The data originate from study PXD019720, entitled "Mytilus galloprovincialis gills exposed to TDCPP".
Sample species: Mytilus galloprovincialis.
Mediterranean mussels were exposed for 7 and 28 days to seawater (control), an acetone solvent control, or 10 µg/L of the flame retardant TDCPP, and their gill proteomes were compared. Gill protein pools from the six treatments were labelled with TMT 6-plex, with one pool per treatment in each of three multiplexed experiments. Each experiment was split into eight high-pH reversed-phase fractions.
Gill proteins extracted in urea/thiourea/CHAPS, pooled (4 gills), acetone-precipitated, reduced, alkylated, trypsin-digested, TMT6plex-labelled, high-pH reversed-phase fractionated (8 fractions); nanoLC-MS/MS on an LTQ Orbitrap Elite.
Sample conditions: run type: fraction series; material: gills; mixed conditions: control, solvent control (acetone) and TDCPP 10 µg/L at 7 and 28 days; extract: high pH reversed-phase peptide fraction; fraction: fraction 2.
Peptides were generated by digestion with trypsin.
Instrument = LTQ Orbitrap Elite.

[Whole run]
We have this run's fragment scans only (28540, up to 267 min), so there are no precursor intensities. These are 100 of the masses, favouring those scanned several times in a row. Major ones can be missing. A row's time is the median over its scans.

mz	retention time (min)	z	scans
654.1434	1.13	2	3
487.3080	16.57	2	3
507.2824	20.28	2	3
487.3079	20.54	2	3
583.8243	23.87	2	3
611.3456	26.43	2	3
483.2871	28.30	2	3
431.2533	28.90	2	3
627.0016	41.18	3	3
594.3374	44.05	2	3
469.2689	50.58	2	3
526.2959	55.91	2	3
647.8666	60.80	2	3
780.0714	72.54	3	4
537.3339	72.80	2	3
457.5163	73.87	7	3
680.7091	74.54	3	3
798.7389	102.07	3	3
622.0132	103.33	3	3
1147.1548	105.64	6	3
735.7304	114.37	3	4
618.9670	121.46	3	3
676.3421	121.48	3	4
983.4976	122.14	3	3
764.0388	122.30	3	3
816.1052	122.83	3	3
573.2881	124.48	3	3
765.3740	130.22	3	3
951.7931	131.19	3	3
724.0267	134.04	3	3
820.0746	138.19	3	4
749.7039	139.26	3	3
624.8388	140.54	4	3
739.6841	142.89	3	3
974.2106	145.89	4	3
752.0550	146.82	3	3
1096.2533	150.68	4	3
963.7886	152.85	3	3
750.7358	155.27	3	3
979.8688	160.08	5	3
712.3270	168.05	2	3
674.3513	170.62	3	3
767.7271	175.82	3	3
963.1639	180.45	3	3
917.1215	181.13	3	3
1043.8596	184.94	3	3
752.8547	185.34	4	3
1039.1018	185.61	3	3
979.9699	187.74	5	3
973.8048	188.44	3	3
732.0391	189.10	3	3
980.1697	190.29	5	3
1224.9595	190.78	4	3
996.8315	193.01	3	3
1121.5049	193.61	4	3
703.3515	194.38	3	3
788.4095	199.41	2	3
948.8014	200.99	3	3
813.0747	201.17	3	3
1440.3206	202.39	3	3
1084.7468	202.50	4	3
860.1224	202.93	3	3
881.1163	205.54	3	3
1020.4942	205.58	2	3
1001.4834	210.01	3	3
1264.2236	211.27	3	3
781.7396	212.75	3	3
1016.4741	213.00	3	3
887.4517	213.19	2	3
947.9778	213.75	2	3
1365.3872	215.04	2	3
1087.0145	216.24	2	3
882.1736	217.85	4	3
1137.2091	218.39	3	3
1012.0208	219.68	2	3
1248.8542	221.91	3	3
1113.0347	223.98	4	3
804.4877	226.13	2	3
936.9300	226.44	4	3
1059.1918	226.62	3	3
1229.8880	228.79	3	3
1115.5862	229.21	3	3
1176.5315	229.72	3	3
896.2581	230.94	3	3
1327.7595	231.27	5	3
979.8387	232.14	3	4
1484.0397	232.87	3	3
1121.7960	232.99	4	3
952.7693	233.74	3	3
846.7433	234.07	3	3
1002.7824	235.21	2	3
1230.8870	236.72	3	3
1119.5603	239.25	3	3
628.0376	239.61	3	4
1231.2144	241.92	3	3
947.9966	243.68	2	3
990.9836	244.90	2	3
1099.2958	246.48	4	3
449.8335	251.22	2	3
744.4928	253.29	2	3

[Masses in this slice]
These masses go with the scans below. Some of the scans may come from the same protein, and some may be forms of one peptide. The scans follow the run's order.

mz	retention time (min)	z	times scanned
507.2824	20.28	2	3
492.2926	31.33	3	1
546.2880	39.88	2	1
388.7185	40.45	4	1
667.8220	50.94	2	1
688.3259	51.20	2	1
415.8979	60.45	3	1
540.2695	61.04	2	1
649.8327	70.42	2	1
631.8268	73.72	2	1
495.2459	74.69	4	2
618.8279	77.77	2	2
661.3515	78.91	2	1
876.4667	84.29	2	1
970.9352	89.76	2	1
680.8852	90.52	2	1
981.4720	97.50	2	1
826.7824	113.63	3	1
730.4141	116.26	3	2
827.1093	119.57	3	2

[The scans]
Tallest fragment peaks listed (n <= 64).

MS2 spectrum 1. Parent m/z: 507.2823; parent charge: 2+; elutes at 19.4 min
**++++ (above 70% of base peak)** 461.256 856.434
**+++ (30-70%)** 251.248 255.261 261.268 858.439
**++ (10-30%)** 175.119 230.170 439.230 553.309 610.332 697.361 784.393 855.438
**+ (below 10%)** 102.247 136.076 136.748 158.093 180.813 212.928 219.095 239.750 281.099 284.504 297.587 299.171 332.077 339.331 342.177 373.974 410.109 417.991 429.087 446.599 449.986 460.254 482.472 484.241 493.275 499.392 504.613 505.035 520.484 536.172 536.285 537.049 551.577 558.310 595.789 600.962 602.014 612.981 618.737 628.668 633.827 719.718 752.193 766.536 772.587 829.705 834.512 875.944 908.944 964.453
Annotation: 158.09 y1-17 | 175.12 y1 | 230.17 intact tag | 342.18 y3-17 | 439.23 y4-17 | 461.26 b3 | 536.29 y5-17 | 553.31 y5 | 558.31 b4 | 610.33 y6 | 697.36 y7
Best hit: [TMT6plex]-SSGPPPSR, 90%
Protein: Heterogeneous nuclear ribonucleoprotein G (MGAL_10B022968, A0A8B6DM48)

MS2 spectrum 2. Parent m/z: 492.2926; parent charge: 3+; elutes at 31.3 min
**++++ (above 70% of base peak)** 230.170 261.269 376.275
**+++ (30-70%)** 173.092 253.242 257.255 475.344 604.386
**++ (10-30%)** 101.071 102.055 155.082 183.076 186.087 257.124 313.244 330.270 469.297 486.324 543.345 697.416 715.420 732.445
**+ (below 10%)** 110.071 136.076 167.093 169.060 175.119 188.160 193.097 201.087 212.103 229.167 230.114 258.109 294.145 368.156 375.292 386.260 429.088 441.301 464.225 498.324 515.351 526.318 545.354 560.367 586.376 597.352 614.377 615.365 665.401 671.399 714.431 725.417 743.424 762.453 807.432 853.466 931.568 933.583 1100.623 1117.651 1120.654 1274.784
Annotation: 101.07 imm(Q) | 102.06 a1 | 173.09 a2 | 183.08 b2-18 | 201.09 b2 | 230.11 a3 | 230.17 intact tag | 257.12 int AGQ | 258.11 b3 | 368.16 b4-18 | 376.28 y1 | 475.34 y2 | 543.35 int GQK[TMT6plex] | 545.35 y5^2 | 586.38 y3-18 | 597.35 int K[TMT6plex]QE-18 | 604.39 y3 | 614.38 int QK[TMT6plex]Q | 615.37 int K[TMT6plex]QE | 671.40 int GQK[TMT6plex]Q | 714.43 y4-18 | 715.42 y4-17 | 725.42 b5-18 | 732.45 y4 | 743.42 b5 | 853.47 b6-18 | 1274.78 y7
Best hit: EAGQK[TMT6plex]QEVK[TMT6plex], 99%
Protein: Small ribosomal subunit protein uS5 (MGAL_10B072750, A0A8B6HN22)

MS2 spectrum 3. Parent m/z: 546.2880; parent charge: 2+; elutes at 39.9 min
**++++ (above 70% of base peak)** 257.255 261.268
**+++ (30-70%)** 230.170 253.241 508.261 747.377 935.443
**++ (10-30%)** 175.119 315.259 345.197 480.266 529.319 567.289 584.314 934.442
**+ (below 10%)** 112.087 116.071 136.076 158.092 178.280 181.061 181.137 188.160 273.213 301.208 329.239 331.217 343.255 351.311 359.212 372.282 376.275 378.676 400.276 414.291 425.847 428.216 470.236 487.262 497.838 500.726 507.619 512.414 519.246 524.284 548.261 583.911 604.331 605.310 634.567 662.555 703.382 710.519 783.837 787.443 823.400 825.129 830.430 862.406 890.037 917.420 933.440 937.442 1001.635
Annotation: 112.09 imm(R-17) | 136.08 imm(Y) | 158.09 y1-17 | 175.12 y1 | 230.17 intact tag | 345.20 b1 | 470.24 y4-17 | 480.27 a2 | 487.26 y4 | 508.26 b2 | 567.29 y5-17 | 584.31 y5 | 605.31 b3 | 747.38 y6 | 830.43 b5
Best hit: [TMT6plex]-DYPPQSR, 65%; else other, 35%
Protein: Heterogeneous nuclear ribonucleoprotein G (MGAL_10B022968, A0A8B6DM48), if the peptide is right

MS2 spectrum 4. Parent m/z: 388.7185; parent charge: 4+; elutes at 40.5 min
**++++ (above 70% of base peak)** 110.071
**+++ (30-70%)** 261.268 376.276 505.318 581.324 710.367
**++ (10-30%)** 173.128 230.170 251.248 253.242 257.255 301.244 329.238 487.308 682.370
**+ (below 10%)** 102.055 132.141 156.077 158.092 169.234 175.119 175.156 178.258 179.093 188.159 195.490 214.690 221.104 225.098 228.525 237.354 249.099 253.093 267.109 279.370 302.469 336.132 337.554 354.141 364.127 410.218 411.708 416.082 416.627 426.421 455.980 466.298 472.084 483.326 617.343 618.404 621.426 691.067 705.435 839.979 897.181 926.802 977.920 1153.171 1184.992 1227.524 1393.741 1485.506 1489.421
Annotation: 102.06 imm(E) | 110.07 imm(H) | 225.10 int HS | 230.17 intact tag | 249.10 int EH-18 | 253.09 int HD | 267.11 int EH | 301.24 a1 | 329.24 b1 | 336.13 int EHS-18 | 354.14 int EHS | 376.28 y1 | 466.30 b2 | 487.31 y2-18 | 505.32 y2 | 581.32 b3 | 618.40 y3 | 682.37 a4 | 705.44 y4 | 710.37 b4
Best hit: [TMT6plex]-VHDEHSIEK[TMT6plex], 99%
Protein: threonine--tRNA ligase (MGAL_10B042601, A0A8B6C556)

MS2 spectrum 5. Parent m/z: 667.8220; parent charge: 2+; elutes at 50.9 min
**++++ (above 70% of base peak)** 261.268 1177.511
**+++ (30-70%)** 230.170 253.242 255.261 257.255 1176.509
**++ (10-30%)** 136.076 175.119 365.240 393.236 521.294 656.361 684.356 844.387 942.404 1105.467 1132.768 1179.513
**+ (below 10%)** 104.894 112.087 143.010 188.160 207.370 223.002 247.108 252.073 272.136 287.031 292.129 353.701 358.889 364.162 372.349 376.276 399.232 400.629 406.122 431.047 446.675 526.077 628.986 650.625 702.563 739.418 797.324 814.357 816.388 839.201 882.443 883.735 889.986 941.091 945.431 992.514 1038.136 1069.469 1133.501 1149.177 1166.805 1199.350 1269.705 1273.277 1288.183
Annotation: 112.09 imm(R-17) | 136.08 imm(Y) | 175.12 y1 | 230.17 intact tag | 272.14 y2-17 | 365.24 a1 | 393.24 b1 | 521.29 b2 | 656.36 a3 | 684.36 b3 | 797.32 y6-17 | 814.36 y6 | 816.39 a4 | 844.39 b4 | 942.40 y7 | 945.43 b5
Best hit: [TMT6plex]-YQYC[Carbamidomethyl]TTNR, 98%
Protein: UPAR/Ly6 domain-containing protein (MGAL_10B074742, A0A8B6CRP3)

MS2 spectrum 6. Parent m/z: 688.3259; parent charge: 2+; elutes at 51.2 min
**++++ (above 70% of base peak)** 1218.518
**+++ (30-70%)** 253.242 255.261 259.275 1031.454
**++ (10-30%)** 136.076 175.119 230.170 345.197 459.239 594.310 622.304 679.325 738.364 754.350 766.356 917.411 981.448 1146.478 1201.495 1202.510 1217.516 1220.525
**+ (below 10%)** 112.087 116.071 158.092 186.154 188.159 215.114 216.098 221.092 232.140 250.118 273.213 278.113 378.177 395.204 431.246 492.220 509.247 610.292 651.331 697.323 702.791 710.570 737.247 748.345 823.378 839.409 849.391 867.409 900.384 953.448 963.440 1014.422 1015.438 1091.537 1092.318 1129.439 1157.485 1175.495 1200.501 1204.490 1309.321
Annotation: 112.09 imm(R-17) | 136.08 imm(Y) | 158.09 y1-17 | 175.12 y1 | 215.11 y2-17 | 216.10 int TN | 221.09 int YG | 230.17 intact tag | 232.14 y2 | 250.12 int NY-28 | 278.11 int NY | 345.20 b1 | 378.18 y3-17 | 395.20 y3 | 431.25 a2 | 459.24 b2 | 492.22 y4-17 | 509.25 y4 | 594.31 a3 | 610.29 y5 | 622.30 b3 | 651.33 a4 | 679.33 b4 | 697.32 y6 | 738.36 a5 | 748.35 b5-18 | 754.35 y7 | 766.36 b5 | 839.41 a6 | 849.39 b6-18 | 867.41 b6 | 900.38 y8-17 | 917.41 y8 | 953.45 a7 | 963.44 b7-18 | 981.45 b7 | 1014.42 y9-17 | 1031.45 y9
Best hit: [TMT6plex]-DNYGSTNYGR, 99%
Protein: Epidermal growth factor receptor kinase substrate 8 (MGAL_10B049922, A0A8B6GL66)

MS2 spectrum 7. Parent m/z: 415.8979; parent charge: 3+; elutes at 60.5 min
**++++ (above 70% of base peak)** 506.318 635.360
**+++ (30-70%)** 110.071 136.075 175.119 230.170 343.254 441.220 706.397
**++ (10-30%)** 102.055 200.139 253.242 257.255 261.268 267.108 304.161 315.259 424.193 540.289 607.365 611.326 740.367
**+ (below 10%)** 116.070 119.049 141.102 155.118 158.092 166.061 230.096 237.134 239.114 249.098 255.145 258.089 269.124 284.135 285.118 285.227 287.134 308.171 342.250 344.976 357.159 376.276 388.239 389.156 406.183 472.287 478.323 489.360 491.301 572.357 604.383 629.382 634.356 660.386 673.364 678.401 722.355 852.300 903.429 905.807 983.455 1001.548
Annotation: 102.06 imm(E) | 110.07 imm(H) | 136.08 imm(Y) | 158.09 y1-17 | 175.12 y1 | 230.17 intact tag | 237.13 int VH | 239.11 int HE-28 | 249.10 int HE-18 | 267.11 int HE | 287.13 y2-17 | 304.16 y2 | 308.17 int AVH | 315.26 a1 | 343.25 b1 | 424.19 y3-17 | 441.22 y3 | 478.32 a2 | 506.32 b2 | 540.29 y4 | 607.37 a3 | 611.33 y5 | 635.36 b3 | 678.40 a4 | 706.40 b4 | 722.36 y6-18 | 740.37 y6 | 903.43 y7
Best hit: [TMT6plex]-IYEAVHER, 99%
Protein: Epidermal growth factor receptor kinase substrate 8 (MGAL_10B049922, A0A8B6GL66)

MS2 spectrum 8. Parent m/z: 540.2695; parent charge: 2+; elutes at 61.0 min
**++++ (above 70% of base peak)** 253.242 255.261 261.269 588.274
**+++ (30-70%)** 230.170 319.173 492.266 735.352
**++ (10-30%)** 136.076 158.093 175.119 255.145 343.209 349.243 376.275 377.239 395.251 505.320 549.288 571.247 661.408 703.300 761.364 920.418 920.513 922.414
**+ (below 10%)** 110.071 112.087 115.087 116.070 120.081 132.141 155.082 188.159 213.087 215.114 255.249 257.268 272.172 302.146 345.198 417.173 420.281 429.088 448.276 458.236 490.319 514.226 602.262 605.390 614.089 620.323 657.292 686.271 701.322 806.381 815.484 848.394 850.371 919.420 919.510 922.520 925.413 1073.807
Annotation: 112.09 imm(R-17) | 120.08 imm(F) | 158.09 y1-17 | 175.12 y1 | 215.11 y2-17 | 230.17 intact tag | 302.15 y3-17 | 319.17 y3 | 349.24 a1 | 377.24 b1 | 417.17 y4-17 | 492.27 b2 | 514.23 y5-17 | 549.29 b3 | 571.25 y6-17 | 588.27 y6 | 686.27 y7-17 | 703.30 y7 | 761.36 b5 | 848.39 b6
Best hit: [TMT6plex]-FN[Deamidated]GPDSGR, 99%
Protein: Heterogeneous nuclear ribonucleoprotein G (MGAL_10B022968, A0A8B6DM48)

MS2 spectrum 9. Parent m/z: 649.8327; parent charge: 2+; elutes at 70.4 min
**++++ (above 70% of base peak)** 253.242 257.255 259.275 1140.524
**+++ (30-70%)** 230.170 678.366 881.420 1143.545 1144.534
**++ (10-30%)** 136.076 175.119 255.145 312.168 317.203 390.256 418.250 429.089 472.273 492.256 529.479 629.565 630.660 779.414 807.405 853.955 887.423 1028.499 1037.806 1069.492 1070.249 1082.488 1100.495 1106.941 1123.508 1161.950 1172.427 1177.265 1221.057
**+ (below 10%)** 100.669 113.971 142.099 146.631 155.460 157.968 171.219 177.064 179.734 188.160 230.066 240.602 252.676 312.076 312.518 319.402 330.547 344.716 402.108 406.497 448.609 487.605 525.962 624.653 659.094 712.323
Annotation: 136.08 imm(Y) | 175.12 y1 | 230.17 intact tag | 255.15 y2-17 | 312.17 y3-17 | 317.20 b1 | 390.26 a2 | 418.25 b2 | 492.26 y4 | 678.37 b4 | 779.41 a5 | 807.41 b5 | 881.42 y7
Best hit: [TMT6plex]-STPYEYGPR, 95%
Protein: Uncharacterized protein (MGAL_10B026829, A0A8B6HMS4)

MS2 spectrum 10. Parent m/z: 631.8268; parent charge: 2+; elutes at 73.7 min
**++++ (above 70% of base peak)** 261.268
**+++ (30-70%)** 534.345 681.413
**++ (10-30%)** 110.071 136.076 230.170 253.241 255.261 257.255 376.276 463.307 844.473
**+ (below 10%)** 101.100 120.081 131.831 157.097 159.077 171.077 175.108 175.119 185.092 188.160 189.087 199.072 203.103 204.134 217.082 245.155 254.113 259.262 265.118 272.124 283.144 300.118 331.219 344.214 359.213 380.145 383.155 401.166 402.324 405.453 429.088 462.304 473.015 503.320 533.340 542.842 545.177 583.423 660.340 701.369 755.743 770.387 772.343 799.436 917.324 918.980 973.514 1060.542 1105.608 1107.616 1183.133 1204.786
Annotation: 175.12 y1 | 230.17 intact tag | 331.22 a1 | 359.21 b1 | 701.37 b4
Best hit: [TMT6plex]-EGERRDDR selected as M+1, 35%; else other, 65%

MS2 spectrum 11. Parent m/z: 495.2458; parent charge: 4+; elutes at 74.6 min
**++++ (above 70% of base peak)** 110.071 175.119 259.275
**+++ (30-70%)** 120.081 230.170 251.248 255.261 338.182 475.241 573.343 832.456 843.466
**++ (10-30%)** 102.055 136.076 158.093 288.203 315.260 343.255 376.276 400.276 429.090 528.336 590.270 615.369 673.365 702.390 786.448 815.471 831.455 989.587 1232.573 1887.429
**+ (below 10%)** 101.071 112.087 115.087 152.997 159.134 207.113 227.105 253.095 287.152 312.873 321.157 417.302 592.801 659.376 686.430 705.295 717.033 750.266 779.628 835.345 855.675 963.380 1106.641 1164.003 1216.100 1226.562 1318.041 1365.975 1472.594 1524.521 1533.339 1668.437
Annotation: 101.07 imm(Q) | 102.06 imm(E) | 110.07 imm(H) | 112.09 imm(R-17) | 120.08 imm(F) | 136.08 imm(Y) | 158.09 y1-17 | 175.12 y1 | 230.17 intact tag | 315.26 a1 | 321.16 y2-17 | 338.18 y2 | 343.26 b1 | 400.28 b2 | 475.24 y3 | 528.34 b3 | 590.27 y4 | 615.37 b4 | 705.30 y5 | 963.38 y7
Best hit: [TMT6plex]-IGQSFRPEEDDHYR, 98%
Protein: Epidermal growth factor receptor kinase substrate 8 (MGAL_10B049922, A0A8B6GL66)

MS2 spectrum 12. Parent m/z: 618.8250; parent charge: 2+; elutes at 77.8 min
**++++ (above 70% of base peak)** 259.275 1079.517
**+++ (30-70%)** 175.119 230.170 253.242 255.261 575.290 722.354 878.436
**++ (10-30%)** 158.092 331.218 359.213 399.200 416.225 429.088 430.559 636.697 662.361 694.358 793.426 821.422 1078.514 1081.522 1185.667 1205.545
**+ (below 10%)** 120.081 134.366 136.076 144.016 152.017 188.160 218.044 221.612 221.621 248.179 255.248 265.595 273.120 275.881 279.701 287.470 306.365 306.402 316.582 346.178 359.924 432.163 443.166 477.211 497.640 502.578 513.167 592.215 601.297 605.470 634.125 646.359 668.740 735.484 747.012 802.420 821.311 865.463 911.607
Annotation: 120.08 imm(F) | 158.09 y1-17 | 175.12 y1 | 230.17 intact tag | 331.22 a1 | 359.21 b1 | 399.20 y4-17 | 416.23 y4 | 575.29 b3 | 662.36 y6 | 694.36 a4 | 722.35 b4 | 793.43 a5 | 821.42 b5 | 878.44 y8
Best hit: [TMT6plex]-ESEFVPGSR, 60%; else other, 40%
Protein: Cilia-and flagella-associated protein 74 (MGAL_10B037489, A0A8B6BYE8), if the peptide is right

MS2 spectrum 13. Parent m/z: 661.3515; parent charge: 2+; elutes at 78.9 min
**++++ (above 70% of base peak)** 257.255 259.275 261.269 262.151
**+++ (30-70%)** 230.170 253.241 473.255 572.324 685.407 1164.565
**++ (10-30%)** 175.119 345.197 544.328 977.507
Annotation: 175.12 y1 | 230.17 intact tag | 262.15 y2 | 345.20 b1 | 473.26 b2 | 544.33 a3 | 572.32 b3 | 685.41 b4 | 977.51 y8
Best hit: [TMT6plex]-DQVIYPDSR, 99%
Protein: ATP-binding cassette, subfamily D (ALD), member 3 (MGAL_10B049495, A0A8B6FRN5)

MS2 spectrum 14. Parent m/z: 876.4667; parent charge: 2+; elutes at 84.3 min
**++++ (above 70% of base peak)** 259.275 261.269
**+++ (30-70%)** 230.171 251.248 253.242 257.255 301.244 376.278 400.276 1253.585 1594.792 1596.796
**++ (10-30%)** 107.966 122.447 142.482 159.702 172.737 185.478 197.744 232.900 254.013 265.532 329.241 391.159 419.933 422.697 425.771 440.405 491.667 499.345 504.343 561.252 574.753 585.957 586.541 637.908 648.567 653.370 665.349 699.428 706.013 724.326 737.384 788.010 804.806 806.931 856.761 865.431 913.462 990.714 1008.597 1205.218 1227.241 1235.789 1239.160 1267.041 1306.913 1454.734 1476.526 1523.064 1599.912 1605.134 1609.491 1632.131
Annotation: none
Best hit: no confident match

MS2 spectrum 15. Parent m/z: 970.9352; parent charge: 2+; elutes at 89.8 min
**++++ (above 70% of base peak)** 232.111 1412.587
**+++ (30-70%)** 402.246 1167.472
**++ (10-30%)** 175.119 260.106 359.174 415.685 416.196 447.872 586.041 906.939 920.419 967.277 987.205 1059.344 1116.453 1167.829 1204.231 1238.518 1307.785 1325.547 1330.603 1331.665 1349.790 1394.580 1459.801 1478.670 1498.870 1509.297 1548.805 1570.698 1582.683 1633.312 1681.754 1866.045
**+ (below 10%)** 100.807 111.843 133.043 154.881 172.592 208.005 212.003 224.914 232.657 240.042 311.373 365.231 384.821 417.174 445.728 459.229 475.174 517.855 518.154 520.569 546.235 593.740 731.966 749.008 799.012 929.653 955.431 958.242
Annotation: 133.04 a1 | 175.12 y1 | 232.11 a2 | 260.11 b2 | 359.17 b3 | 402.25 y4 | 416.20 b4 | 920.42 y9 | 1167.47 y11 | 1238.52 y12 | 1325.55 y13 | 1394.58 y14-18 | 1412.59 y14 | 1582.68 y16 | 1681.75 y17
Best hit: C[Carbamidomethyl]VVGISSAC[Carbamidomethyl]SGVSC[Carbamidomethyl]DGAVR, 99%
Protein: Uncharacterized protein (MGAL_10B005637, A0A8B6FYG0)

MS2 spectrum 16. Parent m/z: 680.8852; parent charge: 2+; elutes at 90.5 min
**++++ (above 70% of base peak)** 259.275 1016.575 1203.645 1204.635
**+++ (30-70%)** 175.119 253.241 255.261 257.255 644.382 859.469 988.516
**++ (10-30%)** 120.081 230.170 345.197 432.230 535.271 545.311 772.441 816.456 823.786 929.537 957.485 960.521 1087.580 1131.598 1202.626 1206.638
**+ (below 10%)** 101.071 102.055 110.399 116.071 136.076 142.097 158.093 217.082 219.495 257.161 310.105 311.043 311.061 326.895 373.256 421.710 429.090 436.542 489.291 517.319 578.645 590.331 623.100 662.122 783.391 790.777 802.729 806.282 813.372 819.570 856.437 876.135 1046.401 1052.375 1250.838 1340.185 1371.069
Annotation: 101.07 imm(Q) | 102.06 imm(E) | 158.09 y1-17 | 175.12 y1 | 230.17 intact tag | 257.16 y2-17 | 345.20 b1 | 373.26 y3 | 432.23 b2 | 517.32 a3 | 545.31 b3 | 644.38 b4 | 772.44 b5 | 816.46 y7 | 859.47 b6 | 929.54 y8 | 960.52 a7 | 988.52 b7 | 1016.58 y9 | 1087.58 b8
Best hit: [TMT6plex]-DSLVQSEVVR, 99%
Protein: Dystonin (MGAL_10B065686, A0A8B6GZS7)

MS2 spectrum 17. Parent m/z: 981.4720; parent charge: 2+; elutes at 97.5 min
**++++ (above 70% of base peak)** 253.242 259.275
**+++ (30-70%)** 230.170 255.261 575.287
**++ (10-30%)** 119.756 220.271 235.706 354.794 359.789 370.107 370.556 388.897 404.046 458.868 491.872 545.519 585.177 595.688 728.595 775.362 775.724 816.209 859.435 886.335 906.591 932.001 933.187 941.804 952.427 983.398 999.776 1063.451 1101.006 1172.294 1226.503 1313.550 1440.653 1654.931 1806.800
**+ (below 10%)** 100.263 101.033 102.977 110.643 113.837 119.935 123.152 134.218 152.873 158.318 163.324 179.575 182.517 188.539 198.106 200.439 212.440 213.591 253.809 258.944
Annotation: 230.17 intact tag | 575.29 b3 | 775.36 b5 | 1063.45 b7 | 1226.50 b8 | 1313.55 b9
Best hit: [TMT6plex]-TEDAEC[Carbamidomethyl]QYSIC[Carbamidomethyl]K[TMT6plex], 60%; else other, 40%
Protein: Uncharacterized protein (MGAL_10B005637, A0A8B6FYG0), if the peptide is right

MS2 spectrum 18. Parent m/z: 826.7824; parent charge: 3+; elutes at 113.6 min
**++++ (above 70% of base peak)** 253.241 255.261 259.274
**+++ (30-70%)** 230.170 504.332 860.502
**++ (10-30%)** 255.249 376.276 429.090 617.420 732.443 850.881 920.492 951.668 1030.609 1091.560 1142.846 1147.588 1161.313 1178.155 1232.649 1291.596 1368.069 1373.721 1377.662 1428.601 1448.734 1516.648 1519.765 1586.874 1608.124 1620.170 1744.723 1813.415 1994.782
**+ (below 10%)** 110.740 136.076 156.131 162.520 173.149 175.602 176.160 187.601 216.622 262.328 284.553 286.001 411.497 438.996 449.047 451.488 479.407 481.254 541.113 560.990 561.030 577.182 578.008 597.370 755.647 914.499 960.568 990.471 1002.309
Annotation: 230.17 intact tag | 376.28 y1 | 504.33 y2 | 617.42 y3 | 732.44 y4 | 860.50 y5 | 1030.61 y7 | 1147.59 b6 | 1232.65 y9 | 1448.73 b9 | 1519.77 b10
Best hit: [TMT6plex]-SNK[TMT6plex]EDDVSDAVQDIQK[TMT6plex], 99%
Protein: Uncharacterized protein (MGAL_10B004155, A0A8B6H9Y8)

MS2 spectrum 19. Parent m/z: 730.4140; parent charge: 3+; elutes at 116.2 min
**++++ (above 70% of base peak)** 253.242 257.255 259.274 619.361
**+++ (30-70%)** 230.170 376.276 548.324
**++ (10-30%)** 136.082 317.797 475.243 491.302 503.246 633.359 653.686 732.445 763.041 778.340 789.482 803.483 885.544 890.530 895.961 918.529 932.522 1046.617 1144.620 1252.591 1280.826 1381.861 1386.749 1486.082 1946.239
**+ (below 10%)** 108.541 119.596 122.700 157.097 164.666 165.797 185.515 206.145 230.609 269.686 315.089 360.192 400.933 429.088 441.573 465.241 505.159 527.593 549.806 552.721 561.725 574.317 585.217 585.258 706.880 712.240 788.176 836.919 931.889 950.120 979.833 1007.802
Annotation: 230.17 intact tag | 376.28 y1 | 491.30 y2 | 548.32 y3 | 619.36 y4 | 732.45 y5 | 789.48 b3 | 803.48 y6 | 890.53 a4 | 918.53 b4 | 932.52 y7 | 1144.62 b6 | 1386.75 b8
Best hit: [TMT6plex]-K[TMT6plex]SDEPELEAIAGDK[TMT6plex], 99%
Protein: Uncharacterized protein (MGAL_10B005637, A0A8B6FYG0)

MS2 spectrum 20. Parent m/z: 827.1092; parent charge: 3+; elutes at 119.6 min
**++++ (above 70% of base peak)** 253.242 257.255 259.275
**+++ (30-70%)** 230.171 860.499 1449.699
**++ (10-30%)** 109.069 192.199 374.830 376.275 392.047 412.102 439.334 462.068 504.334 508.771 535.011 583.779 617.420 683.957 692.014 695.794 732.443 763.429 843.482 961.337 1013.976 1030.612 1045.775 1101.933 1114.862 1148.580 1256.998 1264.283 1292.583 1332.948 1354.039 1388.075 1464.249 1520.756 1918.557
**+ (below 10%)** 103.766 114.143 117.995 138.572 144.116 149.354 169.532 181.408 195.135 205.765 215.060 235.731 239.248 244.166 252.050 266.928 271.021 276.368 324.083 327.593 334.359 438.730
Against scan 18, the neutral mass is about 0.98 Da heavier. Shared peaks include that scan's y1, y2, y3, y4, y5 and y7. Moved by the same mass: that scan's b6 to 1148.58, b9 to 1449.70, b10 to 1520.76.
Annotation: 230.17 intact tag | 376.28 y1 | 504.33 y2 | 508.77 b5-17^2 | 617.42 y3 | 732.44 y4 | 843.48 y5-17 | 860.50 y5 | 1030.61 y7 | 1148.58 b6 | 1449.70 b9 | 1520.76 b10
Best hit: [TMT6plex]-SN[Deamidated]K[TMT6plex]EDDVSDAVQDIQK[TMT6plex], 90%
Protein: Uncharacterized protein (MGAL_10B004155, A0A8B6H9Y8)

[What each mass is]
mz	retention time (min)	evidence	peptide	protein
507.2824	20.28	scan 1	[TMT6plex]-SSGPPPSR	Heterogeneous nuclear ribonucleoprotein G (A0A8B6DM48)
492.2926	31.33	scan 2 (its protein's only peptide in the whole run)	EAGQK[TMT6plex]QEVK[TMT6plex]	Small ribosomal subunit protein uS5 (A0A8B6HN22) (rests on one peptide)
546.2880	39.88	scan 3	[TMT6plex]-DYPPQSR (uncertain)	Heterogeneous nuclear ribonucleoprotein G (A0A8B6DM48), if the peptide is right
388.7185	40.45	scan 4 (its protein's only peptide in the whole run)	[TMT6plex]-VHDEHSIEK[TMT6plex]	threonine--tRNA ligase (A0A8B6C556) (rests on one peptide)
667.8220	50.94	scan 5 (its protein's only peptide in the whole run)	[TMT6plex]-YQYC[Carbamidomethyl]TTNR	UPAR/Ly6 domain-containing protein (A0A8B6CRP3) (rests on one peptide)
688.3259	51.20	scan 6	[TMT6plex]-DNYGSTNYGR	Epidermal growth factor receptor kinase substrate 8 (A0A8B6GL66)
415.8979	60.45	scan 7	[TMT6plex]-IYEAVHER	Epidermal growth factor receptor kinase substrate 8 (A0A8B6GL66)
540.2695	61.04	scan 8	[TMT6plex]-FN[Deamidated]GPDSGR	Heterogeneous nuclear ribonucleoprotein G (A0A8B6DM48)
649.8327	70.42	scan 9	[TMT6plex]-STPYEYGPR	Uncharacterized protein (A0A8B6HMS4)
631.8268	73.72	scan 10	[TMT6plex]-EGERRDDR selected as M+1 (only a guess)	-
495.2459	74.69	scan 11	[TMT6plex]-IGQSFRPEEDDHYR	Epidermal growth factor receptor kinase substrate 8 (A0A8B6GL66)
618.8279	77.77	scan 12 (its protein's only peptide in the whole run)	[TMT6plex]-ESEFVPGSR (uncertain)	Cilia-and flagella-associated protein 74 (A0A8B6BYE8), if the peptide is right (rests on one peptide)
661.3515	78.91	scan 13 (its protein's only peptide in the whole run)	[TMT6plex]-DQVIYPDSR	ATP-binding cassette, subfamily D (ALD), member 3 (A0A8B6FRN5) (rests on one peptide)
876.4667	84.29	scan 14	unlabelled	-
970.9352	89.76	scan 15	C[Carbamidomethyl]VVGISSAC[Carbamidomethyl]SGVSC[Carbamidomethyl]DGAVR	Uncharacterized protein (A0A8B6FYG0)
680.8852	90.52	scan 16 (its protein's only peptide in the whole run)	[TMT6plex]-DSLVQSEVVR	Dystonin (A0A8B6GZS7) (rests on one peptide)
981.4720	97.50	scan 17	[TMT6plex]-TEDAEC[Carbamidomethyl]QYSIC[Carbamidomethyl]K[TMT6plex] (uncertain)	Uncharacterized protein (A0A8B6FYG0), if the peptide is right
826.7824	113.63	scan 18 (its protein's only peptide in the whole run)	[TMT6plex]-SNK[TMT6plex]EDDVSDAVQDIQK[TMT6plex]	Uncharacterized protein (A0A8B6H9Y8) (rests on one peptide)
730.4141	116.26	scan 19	[TMT6plex]-K[TMT6plex]SDEPELEAIAGDK[TMT6plex]	Uncharacterized protein (A0A8B6FYG0)
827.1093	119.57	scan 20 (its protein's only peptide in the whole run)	[TMT6plex]-SN[Deamidated]K[TMT6plex]EDDVSDAVQDIQK[TMT6plex]	Uncharacterized protein (A0A8B6H9Y8) (rests on one peptide)

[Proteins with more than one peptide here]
- Scans 1 and 8: 2 peptides of Heterogeneous nuclear ribonucleoprotein G (MGAL_10B022968, A0A8B6DM48). These scans cover residues 477-492 of its 592 residues. Scan 3 may belong here too.
- Scans 6, 7 and 11: 3 peptides of Epidermal growth factor receptor kinase substrate 8 (MGAL_10B049922, A0A8B6GL66). These scans cover residues 544-553, 583-596 and 663-670 of its 759 residues.
- Scans 15 and 19: 2 peptides of Uncharacterized protein (MGAL_10B005637, A0A8B6FYG0). These scans cover residues 588-601 and 765-783 of its 1011 residues. Scan 17 may belong here too.